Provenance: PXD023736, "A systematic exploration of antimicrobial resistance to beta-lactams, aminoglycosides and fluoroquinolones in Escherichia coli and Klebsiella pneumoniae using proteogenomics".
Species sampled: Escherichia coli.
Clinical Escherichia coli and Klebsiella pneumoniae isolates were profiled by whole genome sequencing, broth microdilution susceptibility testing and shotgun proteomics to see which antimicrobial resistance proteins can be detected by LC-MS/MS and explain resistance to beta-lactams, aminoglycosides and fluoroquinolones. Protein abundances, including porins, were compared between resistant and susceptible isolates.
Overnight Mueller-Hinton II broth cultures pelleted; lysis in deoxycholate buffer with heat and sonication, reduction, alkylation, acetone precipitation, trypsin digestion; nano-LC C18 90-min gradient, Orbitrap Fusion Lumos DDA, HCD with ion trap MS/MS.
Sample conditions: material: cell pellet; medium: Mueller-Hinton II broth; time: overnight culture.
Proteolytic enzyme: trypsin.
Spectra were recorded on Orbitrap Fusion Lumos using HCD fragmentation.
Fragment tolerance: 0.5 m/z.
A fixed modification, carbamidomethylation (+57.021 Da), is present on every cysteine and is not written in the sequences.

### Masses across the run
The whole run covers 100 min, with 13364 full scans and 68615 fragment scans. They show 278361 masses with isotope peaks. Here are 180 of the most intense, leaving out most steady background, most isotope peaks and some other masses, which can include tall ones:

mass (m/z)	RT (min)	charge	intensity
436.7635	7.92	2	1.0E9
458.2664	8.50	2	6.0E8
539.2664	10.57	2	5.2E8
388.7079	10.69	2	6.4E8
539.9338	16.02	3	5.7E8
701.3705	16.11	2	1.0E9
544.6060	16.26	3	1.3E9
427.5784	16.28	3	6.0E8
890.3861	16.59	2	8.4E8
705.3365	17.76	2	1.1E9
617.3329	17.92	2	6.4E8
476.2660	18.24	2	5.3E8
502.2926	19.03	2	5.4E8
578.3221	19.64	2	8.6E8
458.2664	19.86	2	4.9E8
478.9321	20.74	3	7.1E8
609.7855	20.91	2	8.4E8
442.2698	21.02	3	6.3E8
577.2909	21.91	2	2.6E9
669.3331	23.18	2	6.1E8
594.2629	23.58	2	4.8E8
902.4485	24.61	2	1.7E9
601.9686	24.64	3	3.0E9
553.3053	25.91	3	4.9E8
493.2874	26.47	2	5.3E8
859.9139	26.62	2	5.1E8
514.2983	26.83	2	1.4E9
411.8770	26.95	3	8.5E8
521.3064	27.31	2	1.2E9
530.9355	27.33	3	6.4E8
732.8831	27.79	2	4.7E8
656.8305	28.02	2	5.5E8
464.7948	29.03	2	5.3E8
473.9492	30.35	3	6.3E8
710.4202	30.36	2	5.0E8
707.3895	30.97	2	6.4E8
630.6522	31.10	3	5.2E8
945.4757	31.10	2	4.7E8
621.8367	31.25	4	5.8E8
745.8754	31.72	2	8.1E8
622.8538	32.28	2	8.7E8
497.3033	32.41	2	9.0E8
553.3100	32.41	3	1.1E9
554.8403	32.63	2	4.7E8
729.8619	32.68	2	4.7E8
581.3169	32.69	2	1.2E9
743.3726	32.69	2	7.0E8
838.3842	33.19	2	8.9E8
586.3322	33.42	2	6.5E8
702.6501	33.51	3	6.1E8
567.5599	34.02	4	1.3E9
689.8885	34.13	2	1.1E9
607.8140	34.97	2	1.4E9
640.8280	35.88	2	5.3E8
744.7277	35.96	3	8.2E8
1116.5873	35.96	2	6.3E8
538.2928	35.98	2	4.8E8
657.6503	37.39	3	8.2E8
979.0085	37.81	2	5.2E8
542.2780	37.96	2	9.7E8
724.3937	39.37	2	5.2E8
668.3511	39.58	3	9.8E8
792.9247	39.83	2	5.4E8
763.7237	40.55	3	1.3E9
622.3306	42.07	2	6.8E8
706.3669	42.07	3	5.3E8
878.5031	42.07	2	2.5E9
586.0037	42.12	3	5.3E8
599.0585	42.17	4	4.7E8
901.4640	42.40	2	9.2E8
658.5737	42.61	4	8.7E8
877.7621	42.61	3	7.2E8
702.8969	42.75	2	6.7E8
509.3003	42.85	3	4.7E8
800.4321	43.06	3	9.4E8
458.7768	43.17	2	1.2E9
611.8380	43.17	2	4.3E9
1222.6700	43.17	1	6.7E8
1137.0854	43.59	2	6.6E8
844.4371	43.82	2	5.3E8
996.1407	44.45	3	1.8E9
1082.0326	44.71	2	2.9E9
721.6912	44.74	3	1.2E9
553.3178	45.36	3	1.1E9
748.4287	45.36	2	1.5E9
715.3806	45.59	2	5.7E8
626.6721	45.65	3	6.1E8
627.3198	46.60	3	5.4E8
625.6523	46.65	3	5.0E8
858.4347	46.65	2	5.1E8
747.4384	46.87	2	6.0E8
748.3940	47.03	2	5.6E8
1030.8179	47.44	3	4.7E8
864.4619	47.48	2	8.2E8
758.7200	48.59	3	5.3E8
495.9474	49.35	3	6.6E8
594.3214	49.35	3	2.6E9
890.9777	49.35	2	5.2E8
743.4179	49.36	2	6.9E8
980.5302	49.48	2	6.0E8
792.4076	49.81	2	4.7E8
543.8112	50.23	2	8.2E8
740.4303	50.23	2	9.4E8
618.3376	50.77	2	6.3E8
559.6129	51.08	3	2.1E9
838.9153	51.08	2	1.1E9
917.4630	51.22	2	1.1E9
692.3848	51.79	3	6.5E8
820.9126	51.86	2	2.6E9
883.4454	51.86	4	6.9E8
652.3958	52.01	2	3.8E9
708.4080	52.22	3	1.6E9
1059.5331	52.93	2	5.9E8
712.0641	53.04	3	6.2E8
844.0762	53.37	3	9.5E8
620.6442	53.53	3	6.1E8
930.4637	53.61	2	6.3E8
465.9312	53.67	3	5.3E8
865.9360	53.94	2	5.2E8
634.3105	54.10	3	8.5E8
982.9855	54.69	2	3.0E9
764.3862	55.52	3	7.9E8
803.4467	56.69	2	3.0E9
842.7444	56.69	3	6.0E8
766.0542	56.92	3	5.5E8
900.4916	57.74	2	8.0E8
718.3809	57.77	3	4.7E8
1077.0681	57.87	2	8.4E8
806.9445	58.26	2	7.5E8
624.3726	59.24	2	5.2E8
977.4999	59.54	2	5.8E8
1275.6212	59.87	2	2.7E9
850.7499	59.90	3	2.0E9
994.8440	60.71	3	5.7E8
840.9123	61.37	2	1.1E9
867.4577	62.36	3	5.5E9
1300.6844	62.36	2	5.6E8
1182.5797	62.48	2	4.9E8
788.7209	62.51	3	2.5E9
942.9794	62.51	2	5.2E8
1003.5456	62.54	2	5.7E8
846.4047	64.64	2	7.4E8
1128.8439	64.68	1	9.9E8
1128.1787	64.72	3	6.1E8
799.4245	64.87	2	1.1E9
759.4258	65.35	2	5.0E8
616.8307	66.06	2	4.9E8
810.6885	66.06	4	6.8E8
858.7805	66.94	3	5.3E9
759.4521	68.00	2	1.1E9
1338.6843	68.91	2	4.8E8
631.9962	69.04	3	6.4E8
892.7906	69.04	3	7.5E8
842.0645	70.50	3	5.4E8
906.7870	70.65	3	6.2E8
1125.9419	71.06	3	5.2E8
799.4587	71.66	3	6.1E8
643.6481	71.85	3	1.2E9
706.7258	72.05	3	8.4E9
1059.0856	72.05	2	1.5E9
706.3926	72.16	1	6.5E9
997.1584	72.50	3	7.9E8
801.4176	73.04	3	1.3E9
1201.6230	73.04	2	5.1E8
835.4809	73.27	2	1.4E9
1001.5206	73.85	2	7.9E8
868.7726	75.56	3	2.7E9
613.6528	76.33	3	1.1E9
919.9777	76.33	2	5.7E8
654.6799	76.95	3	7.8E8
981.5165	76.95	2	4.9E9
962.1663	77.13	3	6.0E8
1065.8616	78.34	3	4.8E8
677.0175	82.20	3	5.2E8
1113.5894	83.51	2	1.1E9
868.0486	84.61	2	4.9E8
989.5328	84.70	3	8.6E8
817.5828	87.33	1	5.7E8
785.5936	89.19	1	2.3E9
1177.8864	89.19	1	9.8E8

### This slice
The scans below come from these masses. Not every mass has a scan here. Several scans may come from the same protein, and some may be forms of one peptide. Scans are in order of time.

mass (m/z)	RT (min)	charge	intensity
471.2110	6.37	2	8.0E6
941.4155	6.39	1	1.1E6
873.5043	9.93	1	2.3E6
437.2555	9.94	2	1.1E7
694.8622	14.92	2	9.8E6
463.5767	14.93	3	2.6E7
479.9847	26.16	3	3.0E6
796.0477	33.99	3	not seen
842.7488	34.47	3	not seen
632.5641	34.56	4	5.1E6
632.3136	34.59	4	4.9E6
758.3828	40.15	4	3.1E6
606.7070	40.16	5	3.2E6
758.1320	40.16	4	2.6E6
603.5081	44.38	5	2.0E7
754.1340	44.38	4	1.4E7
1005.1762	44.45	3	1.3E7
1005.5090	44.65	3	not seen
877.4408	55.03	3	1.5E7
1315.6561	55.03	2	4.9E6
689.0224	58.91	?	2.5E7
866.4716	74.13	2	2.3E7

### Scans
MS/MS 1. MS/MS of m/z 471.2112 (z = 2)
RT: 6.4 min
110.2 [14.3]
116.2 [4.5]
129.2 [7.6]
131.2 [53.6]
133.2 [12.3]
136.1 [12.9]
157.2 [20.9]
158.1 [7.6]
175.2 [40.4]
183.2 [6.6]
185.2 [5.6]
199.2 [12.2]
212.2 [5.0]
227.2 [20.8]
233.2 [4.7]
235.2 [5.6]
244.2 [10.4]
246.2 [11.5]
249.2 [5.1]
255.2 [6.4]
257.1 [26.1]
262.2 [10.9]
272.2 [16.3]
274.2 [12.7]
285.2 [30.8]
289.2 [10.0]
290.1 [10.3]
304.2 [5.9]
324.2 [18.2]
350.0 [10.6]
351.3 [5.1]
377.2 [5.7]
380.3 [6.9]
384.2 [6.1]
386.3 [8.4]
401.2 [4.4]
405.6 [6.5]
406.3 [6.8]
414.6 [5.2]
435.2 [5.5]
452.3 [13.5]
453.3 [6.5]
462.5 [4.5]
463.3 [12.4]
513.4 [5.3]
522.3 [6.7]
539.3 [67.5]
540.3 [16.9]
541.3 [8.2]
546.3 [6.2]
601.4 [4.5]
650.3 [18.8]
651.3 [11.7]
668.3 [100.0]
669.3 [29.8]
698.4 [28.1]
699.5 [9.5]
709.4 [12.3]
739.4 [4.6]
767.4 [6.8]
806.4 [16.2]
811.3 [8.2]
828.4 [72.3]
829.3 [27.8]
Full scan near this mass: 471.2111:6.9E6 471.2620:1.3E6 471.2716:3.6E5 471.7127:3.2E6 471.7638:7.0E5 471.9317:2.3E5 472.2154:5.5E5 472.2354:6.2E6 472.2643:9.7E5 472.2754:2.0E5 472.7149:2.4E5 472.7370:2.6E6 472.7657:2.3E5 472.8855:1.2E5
Potential peptides: {"LCESYNR": "99%"}
Peak identities:
Y immonium: 136.1
y1-H2O: 157.2
y1: 175.2
a2: 246.2
y2-NH3: 272.2
b2: 274.2
y2: 289.2
y3-NH3: 435.2
y3: 452.3
y4-NH3: 522.3
y4: 539.3
y4 M+1: 540.3
y5-H2O: 650.3
y5: 668.3
y5 M+1: 669.3
a6: 739.4
b6: 767.4
y6-NH3: 811.3
y6: 828.4
y6 M+1: 829.3

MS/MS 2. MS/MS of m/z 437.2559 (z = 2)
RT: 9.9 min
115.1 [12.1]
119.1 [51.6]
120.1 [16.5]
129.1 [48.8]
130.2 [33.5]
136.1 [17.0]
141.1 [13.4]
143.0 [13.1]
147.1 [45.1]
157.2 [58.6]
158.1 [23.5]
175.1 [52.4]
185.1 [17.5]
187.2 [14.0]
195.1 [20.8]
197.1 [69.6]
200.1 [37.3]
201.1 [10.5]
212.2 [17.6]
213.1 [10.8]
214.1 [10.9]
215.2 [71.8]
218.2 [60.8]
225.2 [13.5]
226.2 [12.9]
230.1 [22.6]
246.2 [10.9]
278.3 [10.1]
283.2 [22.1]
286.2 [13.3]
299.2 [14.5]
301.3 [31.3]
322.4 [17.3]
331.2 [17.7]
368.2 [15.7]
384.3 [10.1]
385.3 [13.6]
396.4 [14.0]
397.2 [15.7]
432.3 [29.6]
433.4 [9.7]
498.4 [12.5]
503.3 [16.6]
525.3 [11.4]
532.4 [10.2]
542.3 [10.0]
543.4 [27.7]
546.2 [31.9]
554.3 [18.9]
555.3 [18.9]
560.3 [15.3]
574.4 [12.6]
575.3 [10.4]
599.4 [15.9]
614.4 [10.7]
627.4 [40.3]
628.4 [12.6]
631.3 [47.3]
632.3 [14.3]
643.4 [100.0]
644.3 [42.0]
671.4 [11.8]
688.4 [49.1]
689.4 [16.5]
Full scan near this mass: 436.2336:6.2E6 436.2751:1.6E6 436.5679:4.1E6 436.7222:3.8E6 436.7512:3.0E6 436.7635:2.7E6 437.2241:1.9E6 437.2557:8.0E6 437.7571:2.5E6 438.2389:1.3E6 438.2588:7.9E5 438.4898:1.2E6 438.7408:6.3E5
Potential peptides: {"ELAQTIAK": "99%"}
Peak identities:
y1-H2O: 129.1
y1: 147.1
y2-H2O: 200.1
a2: 215.2
y2: 218.2
b2-H2O: 225.2
a3: 286.2
y3: 331.2
y4: 432.3
y4 M+1: 433.4
b5-H2O: 525.3
y5-H2O: 542.3
b5 or y5-NH3: 543.4
y5: 560.3
y6-NH3: 614.4
y6: 631.3
y6 M+1: 632.3

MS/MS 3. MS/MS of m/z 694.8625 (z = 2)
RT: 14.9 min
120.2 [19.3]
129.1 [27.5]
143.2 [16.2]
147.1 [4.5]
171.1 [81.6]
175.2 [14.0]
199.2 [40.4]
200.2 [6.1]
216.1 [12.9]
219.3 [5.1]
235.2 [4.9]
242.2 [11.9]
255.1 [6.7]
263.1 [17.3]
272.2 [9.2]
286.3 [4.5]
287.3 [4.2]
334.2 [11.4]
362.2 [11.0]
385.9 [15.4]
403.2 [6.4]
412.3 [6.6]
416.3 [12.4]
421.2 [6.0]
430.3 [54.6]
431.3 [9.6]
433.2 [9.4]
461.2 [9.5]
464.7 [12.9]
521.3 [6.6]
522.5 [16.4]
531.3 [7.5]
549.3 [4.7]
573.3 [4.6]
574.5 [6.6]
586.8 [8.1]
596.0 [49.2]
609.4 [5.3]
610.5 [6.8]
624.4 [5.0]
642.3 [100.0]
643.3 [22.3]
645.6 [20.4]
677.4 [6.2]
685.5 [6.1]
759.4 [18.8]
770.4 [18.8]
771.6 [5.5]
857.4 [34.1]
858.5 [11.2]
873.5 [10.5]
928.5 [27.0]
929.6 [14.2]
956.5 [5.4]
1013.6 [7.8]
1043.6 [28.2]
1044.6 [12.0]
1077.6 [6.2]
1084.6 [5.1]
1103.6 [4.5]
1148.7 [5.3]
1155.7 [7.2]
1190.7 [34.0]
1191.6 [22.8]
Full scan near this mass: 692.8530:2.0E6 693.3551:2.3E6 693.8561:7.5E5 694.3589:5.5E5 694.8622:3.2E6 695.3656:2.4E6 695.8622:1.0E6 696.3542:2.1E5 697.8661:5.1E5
Potential peptides: {"VVFDASKPDGTPR": "99%"}
Peak identities:
F immonium: 120.2
a2: 171.1
y1: 175.2
b2: 199.2
y2-NH3: 255.1
y2: 272.2
y7++: 385.9
y4-H2O: 412.3
y4: 430.3
y4 M+1: 431.3
a4: 433.2
b4: 461.2
y10++: 522.5
y11-H2O++: 586.8
y11++: 596.0
y6-H2O: 624.4
y6: 642.3
y6 M+1: 643.3
y12++: 645.6
y7: 770.4
y7 M+1: 771.6
y8: 857.4
y8 M+1: 858.5
y9: 928.5
y9 M+1: 929.6
y10: 1043.6
y10 M+1: 1044.6
y11: 1190.7
y11 M+1: 1191.6

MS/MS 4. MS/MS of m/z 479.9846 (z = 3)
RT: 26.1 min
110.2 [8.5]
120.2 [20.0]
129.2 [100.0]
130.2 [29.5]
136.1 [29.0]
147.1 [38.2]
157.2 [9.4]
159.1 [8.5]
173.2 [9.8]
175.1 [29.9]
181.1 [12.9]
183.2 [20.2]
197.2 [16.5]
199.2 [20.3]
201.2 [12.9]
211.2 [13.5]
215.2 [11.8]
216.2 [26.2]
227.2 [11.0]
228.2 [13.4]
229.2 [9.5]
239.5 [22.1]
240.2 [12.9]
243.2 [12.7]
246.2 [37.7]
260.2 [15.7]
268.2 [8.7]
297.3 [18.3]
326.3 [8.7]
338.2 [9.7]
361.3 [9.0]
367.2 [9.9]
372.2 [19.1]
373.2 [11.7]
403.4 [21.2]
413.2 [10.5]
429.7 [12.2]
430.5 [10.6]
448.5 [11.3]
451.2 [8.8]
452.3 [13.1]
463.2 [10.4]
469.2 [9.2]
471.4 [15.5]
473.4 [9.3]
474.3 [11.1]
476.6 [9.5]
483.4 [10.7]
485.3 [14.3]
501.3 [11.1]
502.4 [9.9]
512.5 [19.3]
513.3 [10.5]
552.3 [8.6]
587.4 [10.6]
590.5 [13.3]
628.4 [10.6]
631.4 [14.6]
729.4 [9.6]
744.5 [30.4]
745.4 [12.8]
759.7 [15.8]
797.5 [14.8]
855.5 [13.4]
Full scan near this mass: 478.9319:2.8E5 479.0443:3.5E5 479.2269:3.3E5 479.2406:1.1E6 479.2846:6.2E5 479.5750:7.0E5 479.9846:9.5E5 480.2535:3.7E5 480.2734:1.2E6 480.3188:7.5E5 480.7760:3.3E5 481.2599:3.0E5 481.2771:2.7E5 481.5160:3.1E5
Potential peptides: {"KLTAVKPIIIDVK": "99%"}
Peak identities:
y1-H2O: 129.2
y1: 147.1
y2-H2O: 228.2
y2: 246.2
y3: 361.3
y8++: 463.2
y4: 474.3
y5: 587.4
y7: 797.5

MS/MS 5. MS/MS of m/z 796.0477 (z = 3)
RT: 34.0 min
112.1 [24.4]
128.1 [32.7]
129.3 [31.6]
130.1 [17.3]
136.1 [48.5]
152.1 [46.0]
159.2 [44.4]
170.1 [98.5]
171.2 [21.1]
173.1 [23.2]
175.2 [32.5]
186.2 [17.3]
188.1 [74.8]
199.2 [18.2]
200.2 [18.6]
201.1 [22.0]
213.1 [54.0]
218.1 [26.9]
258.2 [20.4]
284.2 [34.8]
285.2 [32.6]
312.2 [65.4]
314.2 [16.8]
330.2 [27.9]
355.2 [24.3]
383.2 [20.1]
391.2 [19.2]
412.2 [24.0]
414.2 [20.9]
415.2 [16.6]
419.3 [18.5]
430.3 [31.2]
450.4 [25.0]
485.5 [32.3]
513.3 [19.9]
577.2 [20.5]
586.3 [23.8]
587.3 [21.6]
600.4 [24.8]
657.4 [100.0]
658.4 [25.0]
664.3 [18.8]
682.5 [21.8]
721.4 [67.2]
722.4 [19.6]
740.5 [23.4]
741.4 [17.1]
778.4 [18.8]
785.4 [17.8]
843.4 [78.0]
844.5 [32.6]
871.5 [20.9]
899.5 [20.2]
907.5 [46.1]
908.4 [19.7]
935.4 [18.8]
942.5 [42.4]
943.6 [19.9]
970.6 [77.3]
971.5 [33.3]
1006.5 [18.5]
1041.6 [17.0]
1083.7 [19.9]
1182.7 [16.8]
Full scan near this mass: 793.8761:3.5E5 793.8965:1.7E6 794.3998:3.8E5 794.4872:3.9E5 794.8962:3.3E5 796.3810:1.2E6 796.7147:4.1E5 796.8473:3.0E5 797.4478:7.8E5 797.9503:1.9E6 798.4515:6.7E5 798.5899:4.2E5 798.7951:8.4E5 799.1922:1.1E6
Potential peptides: {"FHEATAQNAPDVVVWGSGTPM[Oxidation]R": "99%"}
Peak identities:
W immonium: 159.2
y1: 175.2
b3: 414.2
y3: 419.3
b8++: 450.4
y5: 577.2
b5: 586.3
b6: 657.4
b6 M+1: 658.4
y6: 664.3
y7: 721.4
y7 M+1: 722.4
b14++: 740.5
b7: 785.4
a8: 871.5
b8: 899.5
y8: 907.5
y8 M+1: 908.4
a9 or y18-H2O++: 942.5
b9: 970.6
b9 M+1: 971.5
y9: 1006.5
b11: 1182.7

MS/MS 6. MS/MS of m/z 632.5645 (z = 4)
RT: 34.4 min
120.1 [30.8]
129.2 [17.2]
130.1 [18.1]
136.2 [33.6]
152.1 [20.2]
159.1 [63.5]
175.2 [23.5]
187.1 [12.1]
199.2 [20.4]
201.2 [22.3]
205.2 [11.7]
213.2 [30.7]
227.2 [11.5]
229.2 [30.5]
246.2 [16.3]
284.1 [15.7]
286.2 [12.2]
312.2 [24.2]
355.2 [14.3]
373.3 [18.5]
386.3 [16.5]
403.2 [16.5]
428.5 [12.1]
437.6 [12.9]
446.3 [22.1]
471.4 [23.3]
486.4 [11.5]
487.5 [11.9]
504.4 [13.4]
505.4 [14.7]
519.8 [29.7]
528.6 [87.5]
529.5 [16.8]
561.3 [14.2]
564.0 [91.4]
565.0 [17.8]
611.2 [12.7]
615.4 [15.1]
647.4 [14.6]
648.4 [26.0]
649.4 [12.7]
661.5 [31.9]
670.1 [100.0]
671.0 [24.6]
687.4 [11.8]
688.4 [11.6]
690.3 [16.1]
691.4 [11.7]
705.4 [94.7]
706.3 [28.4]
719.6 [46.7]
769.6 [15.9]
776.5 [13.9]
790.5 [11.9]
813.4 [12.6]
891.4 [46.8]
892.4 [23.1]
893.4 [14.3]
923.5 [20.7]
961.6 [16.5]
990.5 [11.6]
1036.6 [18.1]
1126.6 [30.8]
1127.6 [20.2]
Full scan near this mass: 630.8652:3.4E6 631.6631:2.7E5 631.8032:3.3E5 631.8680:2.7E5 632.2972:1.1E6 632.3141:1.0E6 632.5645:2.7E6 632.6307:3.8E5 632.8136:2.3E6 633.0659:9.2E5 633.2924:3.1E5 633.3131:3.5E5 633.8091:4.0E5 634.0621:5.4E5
Potential peptides: {"RFHEATAQNAPDVVVWGSGTPMR isolated at M+1": "80%", "RFHEATAQN[Deamidated]APDVVVWGSGTPMR": "15%"}
Either deamidation, or the instrument picked a heavier isotope.
Peak identities (best match):
F immonium: 120.1
a1: 129.2
W immonium: 159.1
y1: 175.2
y3-NH3: 386.3
y3: 403.2
y8++: 446.3
b8++: 471.4
y4: 504.4
b9++: 528.6
y5: 561.3
b10++: 564.0
y6: 648.4
y6 M+1: 649.4
b12++: 670.1
y7-H2O: 687.4
y7: 705.4
y7 M+1: 706.3
b13++: 719.6
b7: 813.4
y8: 891.4
y8 M+1: 892.4
b8-H2O: 923.5
y9: 990.5
b10: 1126.6
b10 M+1: 1127.6

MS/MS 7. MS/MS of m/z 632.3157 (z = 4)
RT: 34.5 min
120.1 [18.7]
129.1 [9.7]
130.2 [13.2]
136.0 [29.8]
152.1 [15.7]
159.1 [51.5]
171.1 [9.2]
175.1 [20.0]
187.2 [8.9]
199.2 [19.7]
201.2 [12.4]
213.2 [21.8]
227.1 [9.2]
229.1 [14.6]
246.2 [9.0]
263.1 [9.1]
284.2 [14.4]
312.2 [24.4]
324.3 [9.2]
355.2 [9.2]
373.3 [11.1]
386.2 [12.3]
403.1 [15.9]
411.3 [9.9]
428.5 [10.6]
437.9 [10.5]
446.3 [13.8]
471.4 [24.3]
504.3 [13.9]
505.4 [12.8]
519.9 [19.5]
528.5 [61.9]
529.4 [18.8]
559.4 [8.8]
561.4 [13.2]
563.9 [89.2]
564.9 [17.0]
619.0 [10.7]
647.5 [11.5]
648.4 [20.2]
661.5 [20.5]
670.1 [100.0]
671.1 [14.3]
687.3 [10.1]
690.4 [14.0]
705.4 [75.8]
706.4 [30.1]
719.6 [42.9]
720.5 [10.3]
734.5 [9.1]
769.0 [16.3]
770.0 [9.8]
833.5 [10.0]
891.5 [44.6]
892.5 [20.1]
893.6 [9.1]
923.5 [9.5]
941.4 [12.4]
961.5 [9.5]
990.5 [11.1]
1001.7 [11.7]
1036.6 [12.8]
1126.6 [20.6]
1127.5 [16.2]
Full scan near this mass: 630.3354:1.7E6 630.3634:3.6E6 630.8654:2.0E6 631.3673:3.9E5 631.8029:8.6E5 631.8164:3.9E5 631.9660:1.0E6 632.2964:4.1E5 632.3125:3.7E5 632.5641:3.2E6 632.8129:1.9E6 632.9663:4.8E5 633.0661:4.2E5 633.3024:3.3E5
Potential peptides: {"RFHEATAQNAPDVVVWGSGTPMR": "99%"}
Peak identities:
F immonium: 120.1
a1: 129.1
W immonium: 159.1
y1: 175.1
y3-NH3: 386.2
y3: 403.1
y8++: 446.3
b8++: 471.4
y4: 504.3
b9++: 528.5
y5: 561.4
b10++: 563.9
y6: 648.4
b12++: 670.1
y7-H2O: 687.3
y7: 705.4
y7 M+1: 706.4
b13++: 719.6
b14++: 769.0
y8: 891.5
y8 M+1: 892.5
b8-H2O: 923.5
y9: 990.5
b10: 1126.6
b10 M+1: 1127.5

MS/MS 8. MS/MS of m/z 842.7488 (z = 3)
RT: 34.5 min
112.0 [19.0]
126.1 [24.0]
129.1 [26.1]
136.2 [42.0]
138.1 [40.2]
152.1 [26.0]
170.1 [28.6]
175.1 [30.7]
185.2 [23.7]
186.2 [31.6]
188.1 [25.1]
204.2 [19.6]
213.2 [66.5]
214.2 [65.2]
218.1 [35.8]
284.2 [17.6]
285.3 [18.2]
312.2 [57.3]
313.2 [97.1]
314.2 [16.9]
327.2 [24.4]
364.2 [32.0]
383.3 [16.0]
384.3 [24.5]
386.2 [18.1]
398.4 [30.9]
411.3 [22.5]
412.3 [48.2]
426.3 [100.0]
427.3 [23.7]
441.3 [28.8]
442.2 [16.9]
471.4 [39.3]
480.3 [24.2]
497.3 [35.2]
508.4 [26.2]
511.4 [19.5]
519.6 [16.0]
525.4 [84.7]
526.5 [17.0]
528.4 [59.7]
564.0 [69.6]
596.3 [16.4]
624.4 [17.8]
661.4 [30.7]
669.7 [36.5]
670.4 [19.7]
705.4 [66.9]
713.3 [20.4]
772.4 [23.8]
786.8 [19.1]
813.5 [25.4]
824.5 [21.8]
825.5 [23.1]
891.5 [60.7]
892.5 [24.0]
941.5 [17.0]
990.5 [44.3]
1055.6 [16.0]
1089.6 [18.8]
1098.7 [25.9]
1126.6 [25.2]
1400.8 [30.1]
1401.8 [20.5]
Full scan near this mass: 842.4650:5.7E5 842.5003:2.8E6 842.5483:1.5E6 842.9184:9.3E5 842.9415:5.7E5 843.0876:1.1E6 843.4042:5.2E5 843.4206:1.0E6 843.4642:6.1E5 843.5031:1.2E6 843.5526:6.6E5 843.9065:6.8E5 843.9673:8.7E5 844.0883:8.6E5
The same neutral mass as scan 7, at another charge and at about the same time. Recurring here: that scan's b9++, b10, b10++, b12++, y1, y7, y8 and y9.
Potential peptides: {"RFHEATAQNAPDVVVWGSGTPMR": "99%"}
Peak identities:
a1: 129.1
y1: 175.1
y3-NH3: 386.2
b3: 441.3
b8++: 471.4
b13+++: 480.3
b9++: 528.4
b10++: 564.0
b5-NH3: 624.4
b12++: 669.7
y7: 705.4
b7: 813.5
y8: 891.5
y8 M+1: 892.5
b8: 941.5
y9: 990.5
b9: 1055.6
y10: 1089.6
b10: 1126.6
y13: 1400.8
y13 M+1: 1401.8

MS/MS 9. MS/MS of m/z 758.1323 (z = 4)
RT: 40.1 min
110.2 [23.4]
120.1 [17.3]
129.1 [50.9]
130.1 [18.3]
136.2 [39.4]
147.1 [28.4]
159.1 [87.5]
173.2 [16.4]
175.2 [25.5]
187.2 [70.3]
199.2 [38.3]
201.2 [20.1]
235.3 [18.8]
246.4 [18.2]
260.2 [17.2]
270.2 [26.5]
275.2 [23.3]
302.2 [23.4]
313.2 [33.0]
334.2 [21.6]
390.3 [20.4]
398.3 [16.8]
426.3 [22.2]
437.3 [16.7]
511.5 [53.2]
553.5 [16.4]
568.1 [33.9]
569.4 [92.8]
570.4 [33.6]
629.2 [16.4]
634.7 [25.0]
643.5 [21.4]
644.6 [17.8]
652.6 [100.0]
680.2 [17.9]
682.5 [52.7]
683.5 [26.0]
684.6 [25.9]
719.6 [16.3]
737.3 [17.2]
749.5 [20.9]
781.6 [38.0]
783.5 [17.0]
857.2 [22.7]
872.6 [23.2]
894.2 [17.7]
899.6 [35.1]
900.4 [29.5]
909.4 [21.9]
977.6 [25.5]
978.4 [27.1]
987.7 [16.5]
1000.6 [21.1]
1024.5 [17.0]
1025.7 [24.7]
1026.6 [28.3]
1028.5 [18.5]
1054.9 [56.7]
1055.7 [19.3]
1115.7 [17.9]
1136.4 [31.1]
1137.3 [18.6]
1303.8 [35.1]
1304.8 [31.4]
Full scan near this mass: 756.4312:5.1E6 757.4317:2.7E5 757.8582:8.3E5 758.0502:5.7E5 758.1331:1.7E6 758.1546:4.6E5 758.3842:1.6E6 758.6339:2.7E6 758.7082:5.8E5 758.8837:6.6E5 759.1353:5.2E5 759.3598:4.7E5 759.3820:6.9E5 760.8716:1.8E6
Potential peptides: {"SVM[Oxidation]PTNLYGPHDNFHPSNSHVIPALLR": "99%"}
Peak identities:
H immonium: 110.2
F immonium: 120.1
Y immonium: 136.2
a2: 159.1
y1: 175.2
b2: 187.2
y3++: 201.2
y2-H2O: 270.2
b3: 334.2
y15+++: 568.1
y5: 569.4
y5 M+1: 570.4
b6-NH3: 629.2
y12++: 652.6
y6: 682.5
y6 M+1: 683.5
y7: 781.6
b21+++: 783.5
y24+++: 899.6
y17++: 977.6
y9-H2O: 987.7
y19++: 1054.9
y20++: 1136.4
y12: 1303.8
y12 M+1: 1304.8

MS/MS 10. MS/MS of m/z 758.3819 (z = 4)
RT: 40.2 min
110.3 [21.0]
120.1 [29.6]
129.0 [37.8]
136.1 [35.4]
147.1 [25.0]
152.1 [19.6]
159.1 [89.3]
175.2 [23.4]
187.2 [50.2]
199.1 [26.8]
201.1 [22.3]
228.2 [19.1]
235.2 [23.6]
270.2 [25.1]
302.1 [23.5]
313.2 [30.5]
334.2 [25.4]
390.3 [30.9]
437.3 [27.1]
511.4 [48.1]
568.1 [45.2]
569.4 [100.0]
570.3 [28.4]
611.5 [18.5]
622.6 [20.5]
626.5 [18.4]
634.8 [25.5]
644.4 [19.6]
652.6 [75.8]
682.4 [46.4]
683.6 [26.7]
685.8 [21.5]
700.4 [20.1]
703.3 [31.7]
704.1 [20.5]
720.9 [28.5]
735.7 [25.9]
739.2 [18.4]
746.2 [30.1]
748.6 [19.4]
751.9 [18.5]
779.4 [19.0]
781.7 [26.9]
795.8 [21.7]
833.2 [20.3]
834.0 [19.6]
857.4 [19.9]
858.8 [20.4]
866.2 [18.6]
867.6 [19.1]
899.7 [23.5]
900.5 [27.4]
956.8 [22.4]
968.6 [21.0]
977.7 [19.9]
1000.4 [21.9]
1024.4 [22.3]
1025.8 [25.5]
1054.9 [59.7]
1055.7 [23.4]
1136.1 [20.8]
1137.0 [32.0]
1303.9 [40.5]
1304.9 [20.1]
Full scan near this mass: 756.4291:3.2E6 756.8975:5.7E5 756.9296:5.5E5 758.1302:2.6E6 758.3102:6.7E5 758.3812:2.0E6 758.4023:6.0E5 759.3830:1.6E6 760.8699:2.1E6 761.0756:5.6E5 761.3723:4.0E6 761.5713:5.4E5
Potential peptides: {"SVM[Oxidation]PTNLYGPHDNFHPSNSHVIPALLR isolated at M+1": "85%", "SVM[Oxidation]PTN[Deamidated]LYGPHDNFHPSNSHVIPALLR": "10%"}
Either deamidation, or the instrument picked a heavier isotope.
Peak identities (best match):
H immonium: 110.3
F immonium: 120.1
Y immonium: 136.1
a2: 159.1
y1: 175.2
b2: 187.2
y2-H2O: 270.2
b3: 334.2
y15+++: 568.1
y5: 569.4
y5 M+1: 570.3
y6: 682.4
y6 M+1: 683.6
y13++: 720.9
y7: 781.7
b14++ or y21+++: 795.8
y24+++: 899.7
y17++: 977.7
y19++: 1054.9
y20++: 1136.1
y12: 1303.9
y12 M+1: 1304.9

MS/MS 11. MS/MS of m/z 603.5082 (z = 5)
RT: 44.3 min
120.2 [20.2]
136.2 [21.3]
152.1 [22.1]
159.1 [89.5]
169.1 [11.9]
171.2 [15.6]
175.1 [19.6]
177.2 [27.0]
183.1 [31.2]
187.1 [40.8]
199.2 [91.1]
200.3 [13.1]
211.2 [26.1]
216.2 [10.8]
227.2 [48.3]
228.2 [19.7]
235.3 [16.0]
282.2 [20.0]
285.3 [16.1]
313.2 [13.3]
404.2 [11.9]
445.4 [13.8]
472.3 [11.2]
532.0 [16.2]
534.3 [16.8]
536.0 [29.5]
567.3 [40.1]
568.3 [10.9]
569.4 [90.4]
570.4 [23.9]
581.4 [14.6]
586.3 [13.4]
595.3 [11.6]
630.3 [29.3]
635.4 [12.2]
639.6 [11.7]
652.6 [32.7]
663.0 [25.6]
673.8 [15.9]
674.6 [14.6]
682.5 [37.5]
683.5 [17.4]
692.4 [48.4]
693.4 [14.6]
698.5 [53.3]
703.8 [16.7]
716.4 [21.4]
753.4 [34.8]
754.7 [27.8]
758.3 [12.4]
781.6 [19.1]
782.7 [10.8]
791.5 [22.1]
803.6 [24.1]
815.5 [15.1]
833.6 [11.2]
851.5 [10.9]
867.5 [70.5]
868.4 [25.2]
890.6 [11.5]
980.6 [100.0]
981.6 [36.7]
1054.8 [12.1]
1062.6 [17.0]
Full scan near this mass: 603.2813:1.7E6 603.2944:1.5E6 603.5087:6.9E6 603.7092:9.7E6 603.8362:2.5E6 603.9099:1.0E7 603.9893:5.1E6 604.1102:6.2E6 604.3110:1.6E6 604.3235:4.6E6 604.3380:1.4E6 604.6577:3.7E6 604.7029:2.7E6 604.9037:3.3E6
Relative to scan 9, the neutral mass is about 16.00 Da lighter. Recurring here: that scan's b2, y1, y5, y6, y7 and y19++.
Potential peptides: {"SVMPTNLYGPHDNFHPSNSHVIPALLR": "90%"}
Peak identities:
F immonium: 120.2
Y immonium: 136.2
a2: 159.1
b2-H2O: 169.1
y1: 175.1
b2: 187.1
y5++: 285.3
y4: 472.3
y5: 569.4
y5 M+1: 570.4
b6: 630.3
y6: 682.5
y6 M+1: 683.5
y7: 781.6
y7 M+1: 782.7
y22+++: 833.6
y15++: 851.5
y23+++: 867.5
y19++: 1054.8

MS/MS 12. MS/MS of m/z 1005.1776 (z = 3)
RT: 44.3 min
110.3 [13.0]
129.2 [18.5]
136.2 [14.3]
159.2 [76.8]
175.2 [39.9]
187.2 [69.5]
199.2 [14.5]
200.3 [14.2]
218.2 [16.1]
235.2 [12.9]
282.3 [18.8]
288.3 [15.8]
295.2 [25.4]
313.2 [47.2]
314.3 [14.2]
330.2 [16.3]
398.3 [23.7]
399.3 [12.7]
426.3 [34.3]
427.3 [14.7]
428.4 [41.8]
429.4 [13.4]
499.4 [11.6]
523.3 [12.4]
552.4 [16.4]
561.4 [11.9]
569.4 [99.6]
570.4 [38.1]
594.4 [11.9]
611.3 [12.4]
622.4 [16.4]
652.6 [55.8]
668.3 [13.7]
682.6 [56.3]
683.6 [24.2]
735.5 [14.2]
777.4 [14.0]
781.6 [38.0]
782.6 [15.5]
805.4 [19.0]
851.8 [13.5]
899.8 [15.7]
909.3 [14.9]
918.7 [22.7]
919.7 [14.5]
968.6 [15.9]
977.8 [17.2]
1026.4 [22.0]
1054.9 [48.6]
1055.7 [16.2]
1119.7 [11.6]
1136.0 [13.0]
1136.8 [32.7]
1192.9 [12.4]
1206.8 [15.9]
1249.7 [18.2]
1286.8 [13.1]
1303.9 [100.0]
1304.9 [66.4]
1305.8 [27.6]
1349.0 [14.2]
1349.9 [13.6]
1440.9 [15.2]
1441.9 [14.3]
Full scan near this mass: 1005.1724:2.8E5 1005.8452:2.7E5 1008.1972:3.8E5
The same neutral mass as scan 11, in a different charge state and at about the same time. The peaks in common include that scan's b2, y1, y5, y6, y7, y15++ and y19++.
Potential peptides: {"SVMPTNLYGPHDNFHPSNSHVIPALLR": "99%"}
Peak identities:
H immonium: 110.3
Y immonium: 136.2
a2: 159.2
y1: 175.2
b2: 187.2
y2: 288.3
y5: 569.4
y5 M+1: 570.4
y12++: 652.6
y6: 682.6
y6 M+1: 683.6
y7: 781.6
y7 M+1: 782.6
y15++: 851.8
y16++: 909.3
y8: 918.7
y8 M+1: 919.7
y17-H2O++: 968.6
y17++: 977.8
y18++: 1026.4
y19++: 1054.9
y10: 1119.7
y21++: 1192.9
y11: 1206.8
y22++: 1249.7
y12-NH3: 1286.8
y12: 1303.9
y12 M+1: 1304.9
y24++: 1349.0
y13: 1440.9
y13 M+1: 1441.9

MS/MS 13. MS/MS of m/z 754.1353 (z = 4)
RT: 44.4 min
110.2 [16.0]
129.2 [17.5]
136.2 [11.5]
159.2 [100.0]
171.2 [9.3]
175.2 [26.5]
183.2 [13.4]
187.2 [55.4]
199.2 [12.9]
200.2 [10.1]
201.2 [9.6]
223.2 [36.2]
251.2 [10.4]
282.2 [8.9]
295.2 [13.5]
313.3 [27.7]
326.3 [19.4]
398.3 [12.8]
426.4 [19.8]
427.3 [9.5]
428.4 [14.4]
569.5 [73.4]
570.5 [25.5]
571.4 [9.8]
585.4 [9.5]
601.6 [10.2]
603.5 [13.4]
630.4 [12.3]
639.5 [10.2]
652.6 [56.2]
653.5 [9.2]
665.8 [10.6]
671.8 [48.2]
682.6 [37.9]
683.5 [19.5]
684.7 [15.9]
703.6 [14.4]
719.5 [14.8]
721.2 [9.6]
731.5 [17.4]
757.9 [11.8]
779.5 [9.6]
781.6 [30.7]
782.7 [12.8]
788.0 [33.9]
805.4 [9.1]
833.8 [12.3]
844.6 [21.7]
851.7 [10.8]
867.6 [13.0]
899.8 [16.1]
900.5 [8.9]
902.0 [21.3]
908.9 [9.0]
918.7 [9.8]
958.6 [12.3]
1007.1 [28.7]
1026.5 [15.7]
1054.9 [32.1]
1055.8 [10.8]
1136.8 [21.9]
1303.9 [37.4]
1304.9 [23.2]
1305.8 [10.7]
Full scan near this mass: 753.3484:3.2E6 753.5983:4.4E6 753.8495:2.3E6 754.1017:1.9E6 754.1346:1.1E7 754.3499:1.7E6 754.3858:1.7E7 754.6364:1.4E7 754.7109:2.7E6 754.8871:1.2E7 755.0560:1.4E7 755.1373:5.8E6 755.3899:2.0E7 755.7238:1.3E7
The same neutral mass as scan 12, at another charge and at about the same time. Recurring here: scan 12's y6, y7, y8, y12, y12++, y15++, y18++ and y19++.
Potential peptides: {"SVMPTNLYGPHDNFHPSNSHVIPALLR": "99%"}
Peak identities:
H immonium: 110.2
Y immonium: 136.2
a2: 159.2
y1: 175.2
b2: 187.2
y5: 569.5
y5 M+1: 570.5
b6: 630.4
y12++: 652.6
y6: 682.6
y6 M+1: 683.5
y19+++: 703.6
y13++: 721.2
y20+++: 757.9
y7: 781.6
y7 M+1: 782.7
y22+++: 833.8
y15++: 851.7
y8: 918.7
y18++: 1026.5
y19++: 1054.9
y12: 1303.9
y12 M+1: 1304.9

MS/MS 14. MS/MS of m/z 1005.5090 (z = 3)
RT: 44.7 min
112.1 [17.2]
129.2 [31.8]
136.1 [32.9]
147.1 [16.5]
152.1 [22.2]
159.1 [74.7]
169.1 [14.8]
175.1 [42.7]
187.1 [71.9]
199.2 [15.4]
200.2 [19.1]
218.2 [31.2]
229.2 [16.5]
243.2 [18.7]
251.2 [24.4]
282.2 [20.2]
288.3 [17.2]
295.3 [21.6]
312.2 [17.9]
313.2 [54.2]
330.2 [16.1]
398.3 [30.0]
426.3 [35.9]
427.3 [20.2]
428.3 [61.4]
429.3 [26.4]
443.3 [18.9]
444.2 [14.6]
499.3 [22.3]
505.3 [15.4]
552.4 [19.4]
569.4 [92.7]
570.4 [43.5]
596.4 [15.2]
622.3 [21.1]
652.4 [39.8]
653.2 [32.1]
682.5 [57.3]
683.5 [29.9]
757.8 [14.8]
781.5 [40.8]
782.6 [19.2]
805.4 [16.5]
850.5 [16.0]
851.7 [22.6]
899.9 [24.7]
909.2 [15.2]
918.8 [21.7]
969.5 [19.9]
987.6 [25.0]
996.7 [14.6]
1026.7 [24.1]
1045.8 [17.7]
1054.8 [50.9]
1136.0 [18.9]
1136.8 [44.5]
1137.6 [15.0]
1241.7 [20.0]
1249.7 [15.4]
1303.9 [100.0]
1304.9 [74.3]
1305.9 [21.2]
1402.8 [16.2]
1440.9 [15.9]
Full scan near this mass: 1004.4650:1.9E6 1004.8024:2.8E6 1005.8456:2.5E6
Potential peptides: {"SVMPTNLYGPHDNFHPSNSHVIPALLR isolated at M+1": "75%", "SVMPTNLYGPHDN[Deamidated]FHPSNSHVIPALLR": "10%"}
Peak identities (best match):
Y immonium: 136.1
a2: 159.1
b2-H2O: 169.1
y1: 175.1
b2: 187.1
y2: 288.3
y5-NH3: 552.4
y5: 569.4
y5 M+1: 570.4
y12++ or y17+++: 652.4
y6: 682.5
y6 M+1: 683.5
y20+++: 757.8
y7: 781.5
y7 M+1: 782.6
y15++: 851.7
y16-H2O++ or y24+++: 899.9
y16++: 909.2
y9-H2O: 987.6
y19++: 1054.8
y20++: 1136.0
y22++: 1249.7
y12: 1303.9
y12 M+1: 1304.9
y13: 1440.9

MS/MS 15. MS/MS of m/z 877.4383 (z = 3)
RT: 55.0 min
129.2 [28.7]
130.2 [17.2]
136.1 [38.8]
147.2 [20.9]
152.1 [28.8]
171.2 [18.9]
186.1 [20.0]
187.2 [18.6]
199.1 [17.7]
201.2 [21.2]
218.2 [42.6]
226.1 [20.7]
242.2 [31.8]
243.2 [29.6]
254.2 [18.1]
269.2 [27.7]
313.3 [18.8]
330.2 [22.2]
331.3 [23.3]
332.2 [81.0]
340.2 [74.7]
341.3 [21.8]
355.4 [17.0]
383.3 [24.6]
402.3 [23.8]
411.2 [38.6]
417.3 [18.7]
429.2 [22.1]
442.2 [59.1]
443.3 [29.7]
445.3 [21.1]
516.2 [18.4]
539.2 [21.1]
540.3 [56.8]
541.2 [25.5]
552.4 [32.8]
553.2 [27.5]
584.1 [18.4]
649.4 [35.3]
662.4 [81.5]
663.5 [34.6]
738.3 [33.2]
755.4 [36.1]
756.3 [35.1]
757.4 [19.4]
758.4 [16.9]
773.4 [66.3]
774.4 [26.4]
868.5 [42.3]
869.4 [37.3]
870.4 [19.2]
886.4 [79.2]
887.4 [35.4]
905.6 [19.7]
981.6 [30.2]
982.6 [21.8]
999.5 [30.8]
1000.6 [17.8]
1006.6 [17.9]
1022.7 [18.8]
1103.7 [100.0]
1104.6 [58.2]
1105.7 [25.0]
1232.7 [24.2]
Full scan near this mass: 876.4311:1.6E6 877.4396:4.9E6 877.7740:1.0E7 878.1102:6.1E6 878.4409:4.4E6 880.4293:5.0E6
Potential peptides: {"QPMAESELLQGTLEPTNEPYAIAK": "99%"}
Peak identities:
y1-H2O: 129.2
Y immonium: 136.1
y1: 147.2
y2-NH3: 201.2
y2: 218.2
b2: 226.1
y3-H2O: 313.3
y3: 331.3
b3-NH3: 340.2
y4: 402.3
b4-NH3: 411.2
b5-H2O: 539.2
b5-NH3: 540.3
b5-NH3 M+1: 541.2
y10++: 552.4
y6: 662.4
y6 M+1: 663.5
b7-H2O or b14-H2O++: 755.4
b7: 773.4
b7 M+1: 774.4
b8-H2O: 868.5
b8: 886.4
b8 M+1: 887.4
y8: 905.6
b9-H2O: 981.6
b9-H2O M+1: 982.6
b9: 999.5
b9 M+1: 1000.6
y9: 1006.6
y10: 1103.7
y10 M+1: 1104.6
y11: 1232.7

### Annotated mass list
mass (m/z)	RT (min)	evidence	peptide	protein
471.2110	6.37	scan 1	LCESYNR	fcl
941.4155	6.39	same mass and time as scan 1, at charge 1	LCESYNR	fcl
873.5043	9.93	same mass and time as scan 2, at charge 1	ELAQTIAK	fcl
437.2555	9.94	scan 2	ELAQTIAK	fcl
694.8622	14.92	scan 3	VVFDASKPDGTPR	fcl
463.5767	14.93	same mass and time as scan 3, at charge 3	VVFDASKPDGTPR	fcl
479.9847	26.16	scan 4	KLTAVKPIIIDVK	yhbO
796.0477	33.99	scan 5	FHEATAQNAPDVVVWGSGTPM[Oxidation]R	fcl
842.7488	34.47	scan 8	RFHEATAQNAPDVVVWGSGTPMR	fcl
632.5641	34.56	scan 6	RFHEATAQNAPDVVVWGSGTPMR isolated at M+1 (uncertain)	fcl
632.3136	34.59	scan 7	RFHEATAQNAPDVVVWGSGTPMR	fcl
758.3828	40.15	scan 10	SVM[Oxidation]PTNLYGPHDNFHPSNSHVIPALLR isolated at M+1	fcl
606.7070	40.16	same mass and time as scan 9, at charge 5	SVM[Oxidation]PTNLYGPHDNFHPSNSHVIPALLR	fcl
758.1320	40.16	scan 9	SVM[Oxidation]PTNLYGPHDNFHPSNSHVIPALLR	fcl
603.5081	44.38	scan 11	SVMPTNLYGPHDNFHPSNSHVIPALLR	fcl
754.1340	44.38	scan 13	SVMPTNLYGPHDNFHPSNSHVIPALLR	fcl
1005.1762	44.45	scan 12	SVMPTNLYGPHDNFHPSNSHVIPALLR	fcl
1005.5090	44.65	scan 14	SVMPTNLYGPHDNFHPSNSHVIPALLR isolated at M+1 (modification uncertain)	fcl
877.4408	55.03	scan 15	QPMAESELLQGTLEPTNEPYAIAK	fcl
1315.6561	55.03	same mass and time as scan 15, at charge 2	QPMAESELLQGTLEPTNEPYAIAK	fcl
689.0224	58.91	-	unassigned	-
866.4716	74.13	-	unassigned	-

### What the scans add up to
- Scans 1, 2, 3, 5, 6, 7, 8, 9, 10, 11, 12, 13, 14 and 15: 7 peptides of GDP-L-fucose synthase (fcl, P32055). These scans cover residues 117-140, 146-152, 160-209, 255-262 and 270-282 of its 321 residues.